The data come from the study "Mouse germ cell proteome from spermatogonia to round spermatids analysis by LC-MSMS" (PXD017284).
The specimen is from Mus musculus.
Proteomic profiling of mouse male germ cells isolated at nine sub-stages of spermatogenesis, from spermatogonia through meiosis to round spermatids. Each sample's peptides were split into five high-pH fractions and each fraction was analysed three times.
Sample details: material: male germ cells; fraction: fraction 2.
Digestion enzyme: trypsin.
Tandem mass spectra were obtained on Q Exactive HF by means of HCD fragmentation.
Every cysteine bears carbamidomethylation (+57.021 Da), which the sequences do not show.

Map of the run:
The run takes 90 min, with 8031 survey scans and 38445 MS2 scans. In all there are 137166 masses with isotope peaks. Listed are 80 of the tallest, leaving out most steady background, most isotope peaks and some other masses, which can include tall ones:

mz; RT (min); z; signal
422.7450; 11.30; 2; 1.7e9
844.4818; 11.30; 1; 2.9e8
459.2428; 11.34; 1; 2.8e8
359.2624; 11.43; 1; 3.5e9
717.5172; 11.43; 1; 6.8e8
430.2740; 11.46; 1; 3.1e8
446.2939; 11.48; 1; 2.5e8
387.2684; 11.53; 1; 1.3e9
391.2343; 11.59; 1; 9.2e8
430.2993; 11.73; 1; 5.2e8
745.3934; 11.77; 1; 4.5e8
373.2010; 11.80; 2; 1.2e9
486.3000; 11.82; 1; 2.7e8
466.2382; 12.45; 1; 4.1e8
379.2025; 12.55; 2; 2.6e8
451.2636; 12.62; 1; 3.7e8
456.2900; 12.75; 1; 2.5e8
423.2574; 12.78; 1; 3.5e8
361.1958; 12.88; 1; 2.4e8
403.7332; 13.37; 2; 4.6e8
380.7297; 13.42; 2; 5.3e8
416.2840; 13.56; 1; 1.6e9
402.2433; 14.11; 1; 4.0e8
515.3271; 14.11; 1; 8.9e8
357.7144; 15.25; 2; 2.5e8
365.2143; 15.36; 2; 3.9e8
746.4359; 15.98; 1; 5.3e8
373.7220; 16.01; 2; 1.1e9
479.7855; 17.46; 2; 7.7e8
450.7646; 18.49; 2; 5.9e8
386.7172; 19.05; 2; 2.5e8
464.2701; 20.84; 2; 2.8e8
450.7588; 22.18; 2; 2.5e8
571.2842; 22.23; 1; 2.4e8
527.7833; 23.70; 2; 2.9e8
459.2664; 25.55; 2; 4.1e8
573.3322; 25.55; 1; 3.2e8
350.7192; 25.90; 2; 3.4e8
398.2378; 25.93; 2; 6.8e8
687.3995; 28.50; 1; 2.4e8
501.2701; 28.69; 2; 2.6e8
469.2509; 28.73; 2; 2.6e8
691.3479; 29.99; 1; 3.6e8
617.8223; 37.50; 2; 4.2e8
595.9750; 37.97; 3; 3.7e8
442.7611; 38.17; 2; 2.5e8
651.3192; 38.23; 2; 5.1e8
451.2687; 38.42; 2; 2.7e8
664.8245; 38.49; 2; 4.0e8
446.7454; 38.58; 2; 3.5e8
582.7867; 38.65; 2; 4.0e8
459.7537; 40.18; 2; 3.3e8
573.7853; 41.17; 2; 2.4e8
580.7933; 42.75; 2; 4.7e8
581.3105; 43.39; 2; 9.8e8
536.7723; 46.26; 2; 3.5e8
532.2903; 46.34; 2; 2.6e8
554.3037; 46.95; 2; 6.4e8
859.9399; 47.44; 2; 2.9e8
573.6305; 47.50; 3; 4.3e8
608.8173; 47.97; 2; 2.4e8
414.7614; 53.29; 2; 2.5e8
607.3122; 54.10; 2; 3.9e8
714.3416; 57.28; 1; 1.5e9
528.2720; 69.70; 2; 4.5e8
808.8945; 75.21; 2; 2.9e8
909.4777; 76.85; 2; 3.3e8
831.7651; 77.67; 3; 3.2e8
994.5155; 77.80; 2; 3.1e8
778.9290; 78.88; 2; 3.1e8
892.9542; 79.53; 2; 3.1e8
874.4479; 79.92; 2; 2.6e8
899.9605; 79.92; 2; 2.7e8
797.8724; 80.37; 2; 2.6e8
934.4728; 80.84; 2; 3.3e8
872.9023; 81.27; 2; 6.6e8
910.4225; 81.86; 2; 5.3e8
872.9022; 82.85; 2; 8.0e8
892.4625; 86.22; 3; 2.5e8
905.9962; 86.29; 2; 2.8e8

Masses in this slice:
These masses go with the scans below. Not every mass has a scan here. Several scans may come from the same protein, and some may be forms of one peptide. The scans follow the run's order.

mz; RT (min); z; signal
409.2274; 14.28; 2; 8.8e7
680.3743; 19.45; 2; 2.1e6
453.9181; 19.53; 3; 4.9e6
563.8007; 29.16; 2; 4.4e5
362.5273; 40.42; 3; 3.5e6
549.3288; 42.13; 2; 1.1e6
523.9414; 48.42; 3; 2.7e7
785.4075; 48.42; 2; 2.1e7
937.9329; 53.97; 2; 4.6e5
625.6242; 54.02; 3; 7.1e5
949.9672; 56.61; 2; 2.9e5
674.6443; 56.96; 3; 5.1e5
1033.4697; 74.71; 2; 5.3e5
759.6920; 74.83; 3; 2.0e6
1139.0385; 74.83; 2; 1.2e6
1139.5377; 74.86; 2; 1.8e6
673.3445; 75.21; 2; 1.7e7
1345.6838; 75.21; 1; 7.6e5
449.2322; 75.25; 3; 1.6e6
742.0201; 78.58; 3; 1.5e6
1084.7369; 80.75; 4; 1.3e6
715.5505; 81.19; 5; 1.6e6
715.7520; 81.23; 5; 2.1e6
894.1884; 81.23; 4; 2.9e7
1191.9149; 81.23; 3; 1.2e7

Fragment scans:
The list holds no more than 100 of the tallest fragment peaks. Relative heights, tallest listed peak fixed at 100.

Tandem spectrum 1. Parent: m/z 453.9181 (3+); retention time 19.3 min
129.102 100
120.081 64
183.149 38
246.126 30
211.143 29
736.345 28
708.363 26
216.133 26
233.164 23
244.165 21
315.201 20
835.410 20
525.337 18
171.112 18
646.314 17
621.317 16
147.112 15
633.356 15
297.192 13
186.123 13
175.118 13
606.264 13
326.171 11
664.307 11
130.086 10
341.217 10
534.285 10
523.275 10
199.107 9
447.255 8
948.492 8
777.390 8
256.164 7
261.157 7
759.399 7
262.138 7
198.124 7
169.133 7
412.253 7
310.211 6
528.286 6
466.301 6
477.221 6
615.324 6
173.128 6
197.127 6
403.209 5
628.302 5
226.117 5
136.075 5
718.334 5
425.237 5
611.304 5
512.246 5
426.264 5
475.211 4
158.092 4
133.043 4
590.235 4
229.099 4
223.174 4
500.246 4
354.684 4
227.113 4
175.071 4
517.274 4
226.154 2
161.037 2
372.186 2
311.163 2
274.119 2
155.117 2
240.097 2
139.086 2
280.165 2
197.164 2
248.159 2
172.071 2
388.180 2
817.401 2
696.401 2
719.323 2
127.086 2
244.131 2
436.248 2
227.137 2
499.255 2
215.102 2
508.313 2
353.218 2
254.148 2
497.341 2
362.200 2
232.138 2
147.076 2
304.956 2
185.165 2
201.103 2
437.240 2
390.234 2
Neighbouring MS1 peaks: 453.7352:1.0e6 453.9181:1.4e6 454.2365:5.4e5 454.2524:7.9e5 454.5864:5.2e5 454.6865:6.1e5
Potential peptides: {"SKVPLVDSSGKDK": "high"}
Fragment assignments: {"129.102": "y1-H2O", "130.086": "y1-NH3", "147.112": "y1", "198.124": "b2-H2O", "199.107": "b2-NH3", "216.133": "b2", "244.131": "y2-H2O", "262.138": "y2", "297.192": "b3-H2O", "310.211": "VPL internal", "311.163": "y6++", "315.201": "b3", "388.180": "SGKD internal", "390.234": "y3", "412.253": "b4", "425.237": "PLVD internal", "447.255": "y4", "497.341": "a5", "508.313": "b5-NH3", "523.275": "y10++", "525.337": "b5", "534.285": "y5", "621.317": "y6", "718.334": "y7-H2O", "719.323": "y7-NH3", "736.345": "y7", "817.401": "y8-H2O", "835.410": "y8", "948.492": "y9"}

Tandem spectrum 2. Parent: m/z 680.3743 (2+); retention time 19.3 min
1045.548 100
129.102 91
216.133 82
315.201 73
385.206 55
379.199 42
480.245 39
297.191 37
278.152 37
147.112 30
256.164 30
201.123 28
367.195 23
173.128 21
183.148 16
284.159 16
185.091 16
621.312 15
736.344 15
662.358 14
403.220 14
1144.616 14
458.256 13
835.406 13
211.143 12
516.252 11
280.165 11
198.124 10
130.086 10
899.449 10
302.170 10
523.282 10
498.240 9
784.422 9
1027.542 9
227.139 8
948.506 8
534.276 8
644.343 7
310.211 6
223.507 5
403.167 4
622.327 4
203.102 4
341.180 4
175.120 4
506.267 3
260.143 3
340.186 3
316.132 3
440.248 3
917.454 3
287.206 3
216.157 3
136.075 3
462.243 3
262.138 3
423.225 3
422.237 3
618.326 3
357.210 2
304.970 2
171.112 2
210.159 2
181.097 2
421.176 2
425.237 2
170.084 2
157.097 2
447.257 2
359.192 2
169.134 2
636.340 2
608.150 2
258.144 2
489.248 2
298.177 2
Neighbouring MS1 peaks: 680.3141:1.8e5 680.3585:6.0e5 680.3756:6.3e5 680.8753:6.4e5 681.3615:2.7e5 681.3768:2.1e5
Same neutral mass as scan 1, in a different charge state and at about the same time. Shared peaks include that scan's b3, y1, y2, y4, y6, y7, y8 and y10++.
Potential peptides: {"SKVPLVDSSGKDK": "high"}
Fragment assignments: {"129.102": "y1-H2O", "130.086": "y1-NH3", "147.112": "y1", "183.148": "PL-CO internal", "198.124": "b2-H2O", "211.143": "PL internal", "216.133": "b2", "262.138": "y2", "287.206": "a3", "297.191": "b3-H2O", "298.177": "b3-NH3", "310.211": "VPL internal", "315.201": "b3", "425.237": "PLVD internal", "447.257": "y4", "523.282": "y10++", "621.312": "y6", "736.344": "y7", "835.406": "y8", "1027.542": "y10-H2O", "1045.548": "y10", "1144.616": "y11"}

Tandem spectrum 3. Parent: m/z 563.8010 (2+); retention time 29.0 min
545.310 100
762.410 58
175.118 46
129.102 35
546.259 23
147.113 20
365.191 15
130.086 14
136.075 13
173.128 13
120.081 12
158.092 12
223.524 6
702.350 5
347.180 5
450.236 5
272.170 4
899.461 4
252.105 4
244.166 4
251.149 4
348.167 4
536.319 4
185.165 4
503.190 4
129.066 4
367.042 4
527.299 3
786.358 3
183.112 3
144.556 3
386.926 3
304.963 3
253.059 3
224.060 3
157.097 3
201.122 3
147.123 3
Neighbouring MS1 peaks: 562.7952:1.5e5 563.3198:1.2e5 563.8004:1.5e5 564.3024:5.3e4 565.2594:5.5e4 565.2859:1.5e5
Potential peptides: {"LNHPEVYVR": "medium"}
Fragment assignments: {"136.075": "immonium Y", "158.092": "y1-NH3", "175.118": "y1", "347.180": "b3-H2O", "348.167": "b3-NH3", "365.191": "b3", "450.236": "y7++", "536.319": "y4", "762.410": "y6", "899.461": "y7"}

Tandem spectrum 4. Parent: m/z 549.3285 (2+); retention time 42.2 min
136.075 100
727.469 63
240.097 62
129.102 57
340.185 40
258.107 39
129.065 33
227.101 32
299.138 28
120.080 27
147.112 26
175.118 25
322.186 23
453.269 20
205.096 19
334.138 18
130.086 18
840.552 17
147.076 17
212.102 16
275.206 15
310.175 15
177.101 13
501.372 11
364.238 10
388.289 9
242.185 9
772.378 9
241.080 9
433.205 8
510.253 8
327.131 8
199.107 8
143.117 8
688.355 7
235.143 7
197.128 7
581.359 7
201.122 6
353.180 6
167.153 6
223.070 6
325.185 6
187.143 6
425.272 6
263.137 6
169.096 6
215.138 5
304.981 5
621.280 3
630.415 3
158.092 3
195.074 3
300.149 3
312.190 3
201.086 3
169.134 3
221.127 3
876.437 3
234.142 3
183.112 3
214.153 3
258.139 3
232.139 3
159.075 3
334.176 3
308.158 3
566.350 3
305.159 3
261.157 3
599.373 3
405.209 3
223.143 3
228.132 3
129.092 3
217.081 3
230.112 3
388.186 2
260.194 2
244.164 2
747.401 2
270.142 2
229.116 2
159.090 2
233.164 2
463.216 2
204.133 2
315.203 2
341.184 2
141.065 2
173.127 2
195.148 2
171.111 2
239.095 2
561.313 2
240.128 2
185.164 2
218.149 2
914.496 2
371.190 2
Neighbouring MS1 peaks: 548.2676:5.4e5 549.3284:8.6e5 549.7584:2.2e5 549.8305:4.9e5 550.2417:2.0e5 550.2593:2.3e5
Potential peptides: {"EQLPEILKK": "high"}
Fragment assignments: {"129.102": "y1-H2O", "130.086": "y1-NH3", "147.112": "y1", "230.112": "a2", "240.097": "b2-H2O", "241.080": "b2-NH3", "258.107": "b2", "275.206": "y2", "340.185": "LPE internal", "353.180": "b3-H2O", "364.238": "y6++", "371.190": "b3", "388.289": "y3", "453.269": "LPEI internal", "501.372": "y4", "581.359": "PEILK internal", "630.415": "y5", "727.469": "y6", "840.552": "y7"}

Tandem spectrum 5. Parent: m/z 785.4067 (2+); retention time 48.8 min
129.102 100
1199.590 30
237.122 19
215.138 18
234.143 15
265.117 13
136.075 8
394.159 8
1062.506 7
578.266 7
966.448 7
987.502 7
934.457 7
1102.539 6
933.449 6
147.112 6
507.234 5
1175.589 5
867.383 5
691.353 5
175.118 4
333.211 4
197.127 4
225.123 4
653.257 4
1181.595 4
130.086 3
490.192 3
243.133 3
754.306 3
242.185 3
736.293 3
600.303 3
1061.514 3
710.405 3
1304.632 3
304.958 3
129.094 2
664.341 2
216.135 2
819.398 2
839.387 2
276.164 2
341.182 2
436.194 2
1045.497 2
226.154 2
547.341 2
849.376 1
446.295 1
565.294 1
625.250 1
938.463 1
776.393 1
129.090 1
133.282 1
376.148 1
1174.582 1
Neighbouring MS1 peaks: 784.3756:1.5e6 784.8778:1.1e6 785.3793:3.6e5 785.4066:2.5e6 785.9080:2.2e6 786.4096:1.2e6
Potential peptides: {"EIKPN[Deamidated]GGYYTLVSK": "high"}
Fragment assignments: {"129.102": "y1-H2O", "130.086": "y1-NH3", "136.075": "immonium Y", "147.112": "y1", "215.138": "a2", "216.135": "y2-H2O", "225.123": "b2-H2O", "234.143": "y2", "243.133": "b2", "333.211": "y3", "341.182": "KPN[Deamidated] internal", "446.295": "y4", "490.192": "PN[Deamidated]GGY internal", "547.341": "y5", "565.294": "b5-H2O", "600.303": "y11++", "653.257": "PN[Deamidated]GGYY internal", "664.341": "y12++", "710.405": "y6", "776.393": "parent-H2O++", "987.502": "y9", "1102.539": "y10", "1199.590": "y11"}

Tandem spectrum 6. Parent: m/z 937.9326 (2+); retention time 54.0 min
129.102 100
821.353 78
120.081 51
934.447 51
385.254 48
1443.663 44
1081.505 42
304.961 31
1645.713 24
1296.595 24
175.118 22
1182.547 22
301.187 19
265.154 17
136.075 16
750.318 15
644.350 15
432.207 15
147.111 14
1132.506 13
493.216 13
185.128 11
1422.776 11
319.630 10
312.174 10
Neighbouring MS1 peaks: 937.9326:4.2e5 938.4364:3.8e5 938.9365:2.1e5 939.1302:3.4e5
Potential peptides: {"KTSDFNTFLAQEGCTR": "high"}
Fragment assignments: {"120.081": "immonium F", "175.118": "y1", "185.128": "LA internal", "432.207": "b4", "493.216": "y4", "750.318": "y6", "821.353": "y7", "1081.505": "y9", "1182.547": "y10", "1296.595": "y11", "1443.663": "y12", "1645.713": "y14"}

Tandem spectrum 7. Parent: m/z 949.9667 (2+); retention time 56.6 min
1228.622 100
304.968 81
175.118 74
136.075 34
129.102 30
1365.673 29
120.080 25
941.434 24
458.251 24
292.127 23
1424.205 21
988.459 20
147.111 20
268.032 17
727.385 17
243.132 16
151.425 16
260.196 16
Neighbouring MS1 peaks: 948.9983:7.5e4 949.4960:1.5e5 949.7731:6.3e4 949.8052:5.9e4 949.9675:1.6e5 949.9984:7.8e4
Potential peptides: {"QYLEHGLETTPTAPWR": "fairly high"}
Fragment assignments: {"136.075": "immonium Y", "175.118": "y1", "243.132": "LE internal", "292.127": "b2", "458.251": "y3", "727.385": "y6", "1228.622": "y11", "1365.673": "y12"}

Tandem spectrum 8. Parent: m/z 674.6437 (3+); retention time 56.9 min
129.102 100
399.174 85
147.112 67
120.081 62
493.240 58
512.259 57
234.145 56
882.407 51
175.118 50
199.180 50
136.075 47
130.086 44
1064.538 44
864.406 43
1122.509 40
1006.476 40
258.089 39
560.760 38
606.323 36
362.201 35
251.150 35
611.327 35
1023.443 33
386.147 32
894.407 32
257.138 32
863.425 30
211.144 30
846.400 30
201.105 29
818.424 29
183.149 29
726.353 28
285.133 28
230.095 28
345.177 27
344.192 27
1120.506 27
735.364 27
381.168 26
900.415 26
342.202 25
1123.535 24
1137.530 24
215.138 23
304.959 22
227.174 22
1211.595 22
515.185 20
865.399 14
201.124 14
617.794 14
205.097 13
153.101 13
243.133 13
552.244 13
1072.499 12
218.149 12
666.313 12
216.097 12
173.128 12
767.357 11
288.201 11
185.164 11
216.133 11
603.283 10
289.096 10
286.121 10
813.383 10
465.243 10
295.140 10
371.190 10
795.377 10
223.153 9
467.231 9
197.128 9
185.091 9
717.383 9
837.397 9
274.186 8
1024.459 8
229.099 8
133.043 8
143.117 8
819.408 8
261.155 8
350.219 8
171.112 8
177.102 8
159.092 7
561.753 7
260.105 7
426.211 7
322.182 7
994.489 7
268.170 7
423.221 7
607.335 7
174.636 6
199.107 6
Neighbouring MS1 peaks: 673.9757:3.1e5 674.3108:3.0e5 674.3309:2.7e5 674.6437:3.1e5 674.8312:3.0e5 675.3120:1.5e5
Potential peptides: {"NFHLVDSSPCQEIMQSK with an M+2 precursor": "high"}
Fragment assignments: {"120.081": "immonium F", "129.102": "y1-H2O", "130.086": "y1-NH3", "133.043": "immonium C(cam)", "147.112": "y1", "185.091": "SP internal", "215.138": "EI-CO internal", "216.097": "QS internal", "216.133": "y2-H2O", "223.153": "HL-CO internal", "230.095": "PC-CO internal", "234.145": "y2", "243.133": "EI internal", "251.150": "HL internal", "257.138": "FH-CO internal", "258.089": "PC internal", "260.105": "MQ internal", "285.133": "FH internal", "289.096": "CQ internal", "344.192": "y3-H2O", "345.177": "y3-NH3", "350.219": "HLV internal", "362.201": "y3", "371.190": "QEI internal", "381.168": "b3-H2O", "386.147": "PCQ internal", "399.174": "b3", "465.243": "HLVD internal", "493.240": "y4", "512.259": "b4", "552.244": "y9-NH3++", "560.760": "y9++", "606.323": "y5", "611.327": "b5", "726.353": "b6", "735.364": "y6", "795.377": "b7-H2O", "813.383": "b7", "846.400": "y7-NH3", "863.425": "y7", "882.407": "b8-H2O", "900.415": "b8", "1120.506": "y9"}

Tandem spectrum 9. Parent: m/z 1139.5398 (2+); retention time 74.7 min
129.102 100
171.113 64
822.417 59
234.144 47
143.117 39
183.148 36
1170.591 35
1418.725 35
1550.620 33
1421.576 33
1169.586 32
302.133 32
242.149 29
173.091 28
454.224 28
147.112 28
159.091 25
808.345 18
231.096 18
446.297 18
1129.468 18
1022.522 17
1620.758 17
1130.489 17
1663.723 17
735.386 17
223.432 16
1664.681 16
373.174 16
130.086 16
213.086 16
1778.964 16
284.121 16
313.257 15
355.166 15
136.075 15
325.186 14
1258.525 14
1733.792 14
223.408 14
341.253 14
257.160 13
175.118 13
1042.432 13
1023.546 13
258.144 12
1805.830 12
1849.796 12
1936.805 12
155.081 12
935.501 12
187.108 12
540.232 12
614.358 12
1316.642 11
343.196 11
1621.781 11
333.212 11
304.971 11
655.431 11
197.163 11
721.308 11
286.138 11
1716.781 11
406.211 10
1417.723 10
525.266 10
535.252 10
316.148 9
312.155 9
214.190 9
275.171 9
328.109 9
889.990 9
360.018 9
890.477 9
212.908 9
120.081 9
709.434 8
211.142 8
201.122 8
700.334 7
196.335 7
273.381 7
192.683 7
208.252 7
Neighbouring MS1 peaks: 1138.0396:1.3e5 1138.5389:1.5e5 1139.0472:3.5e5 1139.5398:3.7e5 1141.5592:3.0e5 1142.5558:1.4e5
Potential peptides: {"KIVSWLEYESSFSGEEMQK with an M+1 precursor": "high"}
Fragment assignments: {"120.081": "immonium F", "129.102": "y1-H2O", "130.086": "y1-NH3", "136.075": "immonium Y", "147.112": "y1", "159.091": "immonium W", "214.190": "a2", "257.160": "y2-H2O", "258.144": "y2-NH3", "275.171": "y2", "313.257": "a3", "341.253": "b3", "406.211": "y3", "535.252": "y4", "614.358": "b5", "709.434": "b6-H2O", "721.308": "y6", "808.345": "y7", "1042.432": "y9", "1129.468": "y10", "1258.525": "y11", "1421.576": "y12", "1550.620": "y13", "1663.723": "y14", "1849.796": "y15", "1936.805": "y16"}

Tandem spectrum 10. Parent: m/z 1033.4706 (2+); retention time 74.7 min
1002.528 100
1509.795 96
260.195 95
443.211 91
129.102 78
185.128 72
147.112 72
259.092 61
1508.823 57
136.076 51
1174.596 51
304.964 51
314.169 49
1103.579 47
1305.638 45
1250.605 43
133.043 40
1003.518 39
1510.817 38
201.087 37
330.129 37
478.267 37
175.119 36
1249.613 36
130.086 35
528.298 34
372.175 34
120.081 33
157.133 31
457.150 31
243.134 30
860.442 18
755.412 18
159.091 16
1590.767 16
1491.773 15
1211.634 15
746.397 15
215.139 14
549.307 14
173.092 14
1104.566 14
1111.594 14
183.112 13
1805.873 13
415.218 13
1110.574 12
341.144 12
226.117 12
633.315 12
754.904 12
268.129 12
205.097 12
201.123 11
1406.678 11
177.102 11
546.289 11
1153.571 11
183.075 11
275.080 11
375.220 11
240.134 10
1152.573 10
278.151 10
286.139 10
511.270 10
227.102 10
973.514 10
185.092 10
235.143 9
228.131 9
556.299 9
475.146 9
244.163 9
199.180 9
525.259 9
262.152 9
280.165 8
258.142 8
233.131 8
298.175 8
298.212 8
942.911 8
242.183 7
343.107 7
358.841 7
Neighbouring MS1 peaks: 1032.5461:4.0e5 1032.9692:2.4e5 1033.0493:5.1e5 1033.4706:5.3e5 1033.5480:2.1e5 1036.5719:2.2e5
Potential peptides: {"EACGGPSTMATPENLASLMK with an M+1 precursor": "high"}
Fragment assignments: {"129.102": "y1-H2O", "130.086": "y1-NH3", "133.043": "immonium C(cam)", "147.112": "y1", "173.092": "a2", "183.075": "b2-H2O", "201.087": "b2", "268.129": "PST-H2O internal", "275.080": "CGG internal", "278.151": "y2", "286.139": "PST internal", "341.144": "PEN internal", "343.107": "b3-H2O", "457.150": "b5-H2O", "478.267": "y4", "549.307": "y5", "1002.528": "y9", "1103.579": "y10", "1174.596": "y11", "1305.638": "y12", "1406.678": "y13", "1590.767": "y15"}

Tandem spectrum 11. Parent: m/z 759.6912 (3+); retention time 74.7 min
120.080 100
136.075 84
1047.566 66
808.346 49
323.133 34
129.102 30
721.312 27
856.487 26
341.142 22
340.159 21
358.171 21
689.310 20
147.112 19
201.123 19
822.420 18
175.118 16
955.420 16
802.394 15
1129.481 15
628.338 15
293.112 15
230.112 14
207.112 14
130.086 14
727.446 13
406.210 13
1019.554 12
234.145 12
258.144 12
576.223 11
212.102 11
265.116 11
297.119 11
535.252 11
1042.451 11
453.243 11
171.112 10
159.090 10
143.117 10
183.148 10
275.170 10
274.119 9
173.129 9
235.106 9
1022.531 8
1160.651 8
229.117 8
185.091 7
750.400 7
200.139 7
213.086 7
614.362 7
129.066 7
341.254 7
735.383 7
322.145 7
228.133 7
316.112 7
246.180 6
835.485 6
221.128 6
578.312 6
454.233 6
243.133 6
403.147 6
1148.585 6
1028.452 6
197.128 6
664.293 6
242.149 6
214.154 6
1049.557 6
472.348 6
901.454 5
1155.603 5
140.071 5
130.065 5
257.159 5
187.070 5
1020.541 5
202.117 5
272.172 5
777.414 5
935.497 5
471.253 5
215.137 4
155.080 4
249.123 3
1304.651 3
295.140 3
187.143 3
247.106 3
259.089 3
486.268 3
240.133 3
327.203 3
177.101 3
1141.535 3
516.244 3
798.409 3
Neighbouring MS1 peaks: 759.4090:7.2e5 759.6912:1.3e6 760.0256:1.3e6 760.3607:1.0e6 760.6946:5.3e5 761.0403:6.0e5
Potential peptides: {"KIVSWLEYESSFSGEEMQK": "high"}
Fragment assignments: {"120.080": "immonium F", "129.102": "y1-H2O", "130.086": "y1-NH3", "136.075": "immonium Y", "147.112": "y1", "159.090": "immonium W", "257.159": "y2-H2O", "258.144": "y2-NH3", "275.170": "y2", "316.112": "GEE internal", "341.254": "b3", "403.147": "SGEE internal", "406.210": "y3", "486.268": "IVSW internal", "516.244": "SWLE internal", "535.252": "y4", "614.362": "b5", "664.293": "y5", "721.312": "y6", "727.446": "b6", "808.346": "y7", "856.487": "b7", "955.420": "y8", "1019.554": "b8", "1042.451": "y9", "1129.481": "y10", "1148.585": "b9", "1304.651": "b11-H2O"}

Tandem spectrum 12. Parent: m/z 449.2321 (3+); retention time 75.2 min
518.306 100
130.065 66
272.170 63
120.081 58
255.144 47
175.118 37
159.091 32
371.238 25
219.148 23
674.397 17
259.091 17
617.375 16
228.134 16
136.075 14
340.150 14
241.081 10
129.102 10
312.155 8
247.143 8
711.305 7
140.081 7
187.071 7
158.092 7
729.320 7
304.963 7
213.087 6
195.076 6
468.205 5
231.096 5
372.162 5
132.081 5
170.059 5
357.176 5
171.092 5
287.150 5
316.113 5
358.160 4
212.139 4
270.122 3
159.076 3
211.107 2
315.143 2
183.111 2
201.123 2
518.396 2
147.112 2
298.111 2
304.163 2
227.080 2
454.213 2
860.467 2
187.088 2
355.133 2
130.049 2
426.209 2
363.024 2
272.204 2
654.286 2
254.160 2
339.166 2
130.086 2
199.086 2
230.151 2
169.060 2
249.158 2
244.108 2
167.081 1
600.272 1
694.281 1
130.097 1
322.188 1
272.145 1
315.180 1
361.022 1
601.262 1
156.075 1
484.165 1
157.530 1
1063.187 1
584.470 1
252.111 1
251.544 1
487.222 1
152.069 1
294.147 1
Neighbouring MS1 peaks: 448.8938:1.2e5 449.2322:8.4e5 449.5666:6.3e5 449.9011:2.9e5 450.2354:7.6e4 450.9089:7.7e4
Potential peptides: {"EEVQWGVFVPR": "high"}
Fragment assignments: {"120.081": "immonium F", "158.092": "y1-NH3", "159.091": "immonium W", "175.118": "y1", "219.148": "VF-CO internal", "228.134": "VQ internal", "231.096": "a2", "241.081": "b2-H2O", "244.108": "WG internal", "247.143": "VF internal", "254.160": "y2-H2O", "255.144": "y2-NH3", "259.091": "b2", "272.170": "y2", "287.150": "QW-CO internal", "304.163": "GVF internal", "315.143": "QW internal", "339.166": "EVQ-H2O internal", "340.150": "b3-H2O", "357.176": "EVQ internal", "358.160": "b3", "371.238": "y3", "372.162": "QWG internal", "468.205": "b4-H2O", "518.306": "y4", "617.375": "y5", "654.286": "b5-H2O", "674.397": "y6", "711.305": "b6-H2O", "729.320": "b6", "860.467": "y7"}

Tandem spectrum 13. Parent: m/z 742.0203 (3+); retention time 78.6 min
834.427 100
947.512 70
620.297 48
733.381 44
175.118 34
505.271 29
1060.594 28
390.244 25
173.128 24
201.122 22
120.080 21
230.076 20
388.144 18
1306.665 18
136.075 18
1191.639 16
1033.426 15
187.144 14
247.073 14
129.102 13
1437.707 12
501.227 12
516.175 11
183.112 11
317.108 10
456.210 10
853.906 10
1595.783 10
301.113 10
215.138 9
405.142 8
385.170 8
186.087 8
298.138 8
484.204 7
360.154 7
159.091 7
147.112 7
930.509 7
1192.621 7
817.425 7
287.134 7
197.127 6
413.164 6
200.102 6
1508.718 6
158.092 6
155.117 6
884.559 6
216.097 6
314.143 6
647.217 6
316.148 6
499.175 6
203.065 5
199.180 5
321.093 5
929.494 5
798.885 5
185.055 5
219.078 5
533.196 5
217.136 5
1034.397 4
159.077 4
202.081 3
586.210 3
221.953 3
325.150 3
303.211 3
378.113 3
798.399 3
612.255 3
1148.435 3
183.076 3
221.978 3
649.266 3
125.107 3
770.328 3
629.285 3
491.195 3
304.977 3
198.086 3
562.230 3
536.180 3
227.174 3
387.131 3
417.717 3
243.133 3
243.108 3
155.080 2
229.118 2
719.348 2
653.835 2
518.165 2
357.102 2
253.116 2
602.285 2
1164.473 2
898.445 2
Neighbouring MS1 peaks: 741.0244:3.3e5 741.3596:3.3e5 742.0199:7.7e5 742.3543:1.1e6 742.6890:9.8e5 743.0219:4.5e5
Potential peptides: {"LSDNAQSAMDMLLTIDDSKR": "high"}
Fragment assignments: {"158.092": "y1-NH3", "159.077": "SA internal", "173.128": "a2", "175.118": "y1", "183.112": "b2-H2O", "185.055": "SD-H2O internal", "186.087": "NA internal", "187.144": "LT-CO internal", "197.127": "LT-H2O internal", "198.086": "QS-H2O internal", "199.180": "LL-CO internal", "200.102": "AQ internal", "201.122": "b2", "202.081": "DN-CO internal", "203.065": "SD internal", "215.138": "LT internal", "216.097": "QS internal", "219.078": "MD-CO internal", "227.174": "LL internal", "229.118": "ID internal", "230.076": "DN internal", "247.073": "MD internal", "287.134": "AQS internal", "298.138": "b3-H2O", "301.113": "DNA internal", "303.211": "y2", "314.143": "NAQ internal", "316.148": "b3", "317.108": "SDN internal", "360.154": "DML internal", "378.113": "MDM internal", "388.144": "SDNA internal", "390.244": "y3", "405.142": "SAMD internal", "413.164": "b4-NH3", "417.717": "y7++", "484.204": "b5-NH3", "491.195": "MDML internal", "501.227": "b5", "505.271": "y4", "602.285": "y5-H2O", "612.255": "b6-NH3", "620.297": "y5", "629.285": "b6", "653.835": "y11++", "719.348": "y12++", "733.381": "y6", "770.328": "b8-NH3", "834.427": "y7", "853.906": "y15-NH3++", "929.494": "y8-H2O", "947.512": "y8", "1033.426": "b10", "1060.594": "y9", "1191.639": "y10", "1306.665": "y11", "1437.707": "y12", "1595.783": "y14"}

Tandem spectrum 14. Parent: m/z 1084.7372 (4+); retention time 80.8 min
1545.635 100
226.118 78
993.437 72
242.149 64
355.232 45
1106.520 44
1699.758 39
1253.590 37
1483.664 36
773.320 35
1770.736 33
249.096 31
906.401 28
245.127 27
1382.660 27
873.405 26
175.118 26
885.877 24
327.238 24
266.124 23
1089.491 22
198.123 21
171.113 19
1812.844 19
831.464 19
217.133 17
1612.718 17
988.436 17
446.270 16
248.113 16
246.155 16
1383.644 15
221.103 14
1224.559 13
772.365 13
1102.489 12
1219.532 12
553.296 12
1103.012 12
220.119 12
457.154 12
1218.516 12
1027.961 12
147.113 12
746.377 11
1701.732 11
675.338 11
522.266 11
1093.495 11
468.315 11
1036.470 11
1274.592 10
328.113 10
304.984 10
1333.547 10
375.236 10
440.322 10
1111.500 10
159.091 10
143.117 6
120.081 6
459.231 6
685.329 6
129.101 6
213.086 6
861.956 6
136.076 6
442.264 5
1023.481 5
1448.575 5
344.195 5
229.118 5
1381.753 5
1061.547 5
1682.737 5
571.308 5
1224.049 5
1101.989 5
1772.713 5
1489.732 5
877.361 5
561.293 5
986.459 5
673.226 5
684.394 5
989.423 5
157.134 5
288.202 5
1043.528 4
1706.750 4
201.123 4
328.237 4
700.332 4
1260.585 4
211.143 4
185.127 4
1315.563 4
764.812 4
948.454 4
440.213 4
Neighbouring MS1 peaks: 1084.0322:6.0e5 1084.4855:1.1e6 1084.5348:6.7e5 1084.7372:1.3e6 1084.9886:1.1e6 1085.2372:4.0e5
Potential peptides: {"QHPLFSEVDWENLQHQTMPFVPQPDDETDTSYFEAR with an M+2 precursor": "medium", "QHPLFSEVDWEN[Deamidated]LQHQTMPFVPQPDDETDTSYFEAR with an M+1 precursor": "very low"}
Fragment assignments, taking the likeliest candidate: {"120.081": "immonium F", "136.076": "immonium Y", "159.091": "immonium W", "175.118": "y1", "246.155": "y2", "248.113": "b2-H2O", "249.096": "b2-NH3", "266.124": "b2", "328.113": "PDD internal", "344.195": "PFV internal", "457.154": "PDDE internal", "459.231": "b4-NH3", "522.266": "y4", "673.226": "PDDETD internal", "685.329": "y5", "764.812": "y13-NH3++", "772.365": "y6", "773.320": "y13++", "873.405": "y7", "877.361": "y15-NH3++", "885.877": "y15++", "986.459": "b16-NH3++", "988.436": "y8", "1036.470": "b9-NH3", "1089.491": "y9", "1101.989": "b18-H2O++", "1102.489": "b18-NH3++", "1218.516": "y10", "1224.049": "b20-H2O++", "1224.559": "b20-NH3++", "1333.547": "y11", "1448.575": "y12", "1483.664": "y25++", "1545.635": "y13", "1770.736": "y15"}

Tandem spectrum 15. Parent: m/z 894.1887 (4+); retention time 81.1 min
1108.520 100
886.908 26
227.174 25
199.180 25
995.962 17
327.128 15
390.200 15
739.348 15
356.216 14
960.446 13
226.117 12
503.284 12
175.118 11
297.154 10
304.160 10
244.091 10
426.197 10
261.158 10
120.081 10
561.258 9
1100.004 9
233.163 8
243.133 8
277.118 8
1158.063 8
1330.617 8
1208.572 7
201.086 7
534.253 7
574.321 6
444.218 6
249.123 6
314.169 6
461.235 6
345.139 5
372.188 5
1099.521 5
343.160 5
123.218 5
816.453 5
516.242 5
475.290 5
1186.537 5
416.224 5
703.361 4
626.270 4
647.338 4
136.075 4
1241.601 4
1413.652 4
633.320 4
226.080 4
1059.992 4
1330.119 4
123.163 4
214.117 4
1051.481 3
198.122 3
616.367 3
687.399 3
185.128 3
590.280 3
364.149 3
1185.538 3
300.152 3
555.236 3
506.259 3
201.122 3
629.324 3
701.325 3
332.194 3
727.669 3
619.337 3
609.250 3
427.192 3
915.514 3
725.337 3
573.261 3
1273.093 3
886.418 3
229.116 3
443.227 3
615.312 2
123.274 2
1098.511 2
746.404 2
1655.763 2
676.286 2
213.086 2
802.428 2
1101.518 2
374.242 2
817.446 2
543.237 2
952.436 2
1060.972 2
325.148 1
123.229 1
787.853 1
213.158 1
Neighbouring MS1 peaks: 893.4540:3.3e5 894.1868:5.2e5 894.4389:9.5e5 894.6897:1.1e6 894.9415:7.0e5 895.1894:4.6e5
Potential peptides: {"ILEFLAEVNETVPQAFPTHYEEALRDQEER": "high"}
Fragment assignments: {"120.081": "immonium F", "136.075": "immonium Y", "175.118": "y1", "185.128": "LA internal", "198.122": "PQ-CO internal", "199.180": "a2", "201.086": "AE internal", "201.122": "TV internal", "214.117": "VN internal", "226.080": "NE-H2O internal", "226.117": "PQ internal", "227.174": "b2", "229.116": "EV internal", "233.163": "FL-CO internal", "243.133": "LE internal", "244.091": "NE internal", "249.123": "EF-CO internal", "261.158": "FL internal", "277.118": "EF internal", "297.154": "PQA internal", "300.152": "AEV internal", "304.160": "y2", "314.169": "LAE internal", "325.148": "EVN-H2O internal", "327.128": "NET-H2O internal", "332.194": "FLA internal", "343.160": "EVN internal", "345.139": "NET internal", "356.216": "b3", "372.188": "LEF-H2O internal", "390.200": "LEF internal", "461.235": "EFLA internal", "475.290": "a4", "503.284": "b4", "561.258": "y4", "616.367": "b5", "676.286": "y5", "687.399": "b6", "739.348": "y18+++", "787.853": "y12++", "816.453": "b7", "886.908": "y14++", "915.514": "b8", "960.446": "y15++", "995.962": "y16++", "1051.481": "y17-NH3++", "1059.992": "y17++", "1099.521": "y18-H2O++", "1100.004": "y18-NH3++", "1108.520": "y18++", "1208.572": "y20++", "1273.093": "y21++", "1330.119": "y22++", "1330.617": "y22++ iso1"}

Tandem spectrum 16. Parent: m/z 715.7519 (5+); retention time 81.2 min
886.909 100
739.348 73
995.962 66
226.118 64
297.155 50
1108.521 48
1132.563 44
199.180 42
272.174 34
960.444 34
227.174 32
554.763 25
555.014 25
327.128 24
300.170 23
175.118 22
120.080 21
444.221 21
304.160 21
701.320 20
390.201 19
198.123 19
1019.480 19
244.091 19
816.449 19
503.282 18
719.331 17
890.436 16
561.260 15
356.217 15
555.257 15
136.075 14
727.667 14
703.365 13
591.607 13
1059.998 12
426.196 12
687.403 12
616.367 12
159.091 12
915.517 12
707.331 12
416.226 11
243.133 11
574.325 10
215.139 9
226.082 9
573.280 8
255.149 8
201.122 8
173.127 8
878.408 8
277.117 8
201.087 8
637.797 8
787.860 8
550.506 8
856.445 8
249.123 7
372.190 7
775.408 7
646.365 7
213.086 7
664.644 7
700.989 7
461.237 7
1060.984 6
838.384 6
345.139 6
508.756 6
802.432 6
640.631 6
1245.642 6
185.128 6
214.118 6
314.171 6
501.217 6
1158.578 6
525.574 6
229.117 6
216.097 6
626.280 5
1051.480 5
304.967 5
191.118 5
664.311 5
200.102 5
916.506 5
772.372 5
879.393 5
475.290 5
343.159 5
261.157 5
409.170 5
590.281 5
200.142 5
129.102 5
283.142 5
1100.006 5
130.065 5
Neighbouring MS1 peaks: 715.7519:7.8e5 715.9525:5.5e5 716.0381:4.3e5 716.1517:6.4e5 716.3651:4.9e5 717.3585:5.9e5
Potential peptides: {"ILEFLAEVNETVPQAFPTHYEEALRDQEER with an M+1 precursor": "high"}
Fragment assignments: {"120.080": "immonium F", "136.075": "immonium Y", "173.127": "TV-CO internal", "175.118": "y1", "185.128": "LA internal", "198.123": "PQ-CO internal", "199.180": "a2", "200.102": "QA internal", "201.087": "AE internal", "201.122": "TV internal", "214.118": "VN internal", "215.139": "LE-CO internal", "216.097": "NE-CO internal", "226.082": "NE-H2O internal", "226.118": "PQ internal", "227.174": "b2", "229.117": "EV internal", "243.133": "LE internal", "244.091": "NE internal", "249.123": "EF-CO internal", "261.157": "FL internal", "277.117": "EF internal", "297.155": "PQA internal", "304.160": "y2", "314.171": "LAE internal", "327.128": "NET-H2O internal", "343.159": "EVN internal", "345.139": "NET internal", "356.217": "b3", "372.190": "LEF-H2O internal", "390.201": "LEF internal", "444.221": "PQAF internal", "461.237": "EFLA internal", "475.290": "a4", "503.282": "b4", "508.756": "y8++", "525.574": "y12+++", "561.260": "y4", "573.280": "y9++", "591.607": "y14+++", "616.367": "b5", "637.797": "y10++", "640.631": "y15+++", "664.311": "y16+++", "664.644": "y16+++ iso1", "687.403": "b6", "719.331": "y11++", "739.348": "y18+++", "772.372": "y19+++", "787.860": "y12++", "816.449": "b7", "838.384": "y13++", "886.909": "y14++", "915.517": "b8", "960.444": "y15++", "995.962": "y16++", "1051.480": "y17-NH3++", "1059.998": "y17++", "1100.006": "y18-NH3++", "1108.521": "y18++"}

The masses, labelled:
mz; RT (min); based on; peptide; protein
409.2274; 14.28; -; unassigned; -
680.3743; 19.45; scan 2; SKVPLVDSSGKDK; Mageb4
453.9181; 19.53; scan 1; SKVPLVDSSGKDK; Mageb4
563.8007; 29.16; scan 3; LNHPEVYVR (uncertain); Smg1, if the peptide is right
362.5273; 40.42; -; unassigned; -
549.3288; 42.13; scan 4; EQLPEILKK; Mageb4
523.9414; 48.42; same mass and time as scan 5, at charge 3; EIKPN[Deamidated]GGYYTLVSK; Mageb4
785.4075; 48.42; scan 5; EIKPN[Deamidated]GGYYTLVSK; Mageb4
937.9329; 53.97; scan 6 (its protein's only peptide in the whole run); KTSDFNTFLAQEGCTR; Chordc1 (rests on one peptide)
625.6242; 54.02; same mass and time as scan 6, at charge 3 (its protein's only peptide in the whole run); KTSDFNTFLAQEGCTR; Chordc1 (rests on one peptide)
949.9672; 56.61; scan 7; QYLEHGLETTPTAPWR; Smg1
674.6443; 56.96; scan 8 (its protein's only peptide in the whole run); NFHLVDSSPCQEIMQSK with an M+2 precursor; Mastl (rests on one peptide)
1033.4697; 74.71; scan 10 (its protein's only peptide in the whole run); EACGGPSTMATPENLASLMK with an M+1 precursor; Cbx2 (rests on one peptide)
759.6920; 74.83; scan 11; KIVSWLEYESSFSGEEMQK; Fkbp4
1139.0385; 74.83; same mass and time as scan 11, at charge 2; KIVSWLEYESSFSGEEMQK; Fkbp4
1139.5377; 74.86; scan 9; KIVSWLEYESSFSGEEMQK with an M+1 precursor; Fkbp4
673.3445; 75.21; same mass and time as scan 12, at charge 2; EEVQWGVFVPR; Wdr75
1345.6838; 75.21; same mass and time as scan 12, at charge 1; EEVQWGVFVPR; Wdr75
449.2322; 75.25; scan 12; EEVQWGVFVPR; Wdr75
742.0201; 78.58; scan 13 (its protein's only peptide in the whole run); LSDNAQSAMDMLLTIDDSKR; Mastl (rests on one peptide)
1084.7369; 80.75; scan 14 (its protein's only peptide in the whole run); QHPLFSEVDWENLQHQTMPFVPQPDDETDTSYFEAR with an M+2 precursor (uncertain); Mastl (rests on one peptide)
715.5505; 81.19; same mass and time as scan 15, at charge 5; ILEFLAEVNETVPQAFPTHYEEALRDQEER; Mageb4
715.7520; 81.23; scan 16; ILEFLAEVNETVPQAFPTHYEEALRDQEER with an M+1 precursor; Mageb4
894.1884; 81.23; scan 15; ILEFLAEVNETVPQAFPTHYEEALRDQEER; Mageb4
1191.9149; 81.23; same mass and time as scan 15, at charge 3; ILEFLAEVNETVPQAFPTHYEEALRDQEER; Mageb4

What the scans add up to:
- Scans 1, 2, 4, 5, 15 and 16: 4 peptides of Melanoma-associated antigen B4 (Mageb4, A2A9R3). These scans cover residues 147-155, 170-183, 288-317 and 542-554 of its 556 residues.
- Scans 8, 13 and 14: 3 peptides of Serine/threonine-protein kinase greatwall (Mastl, Q8C0P0). These scans cover residues 435-451, 790-809 and 817-852 of its 865 residues.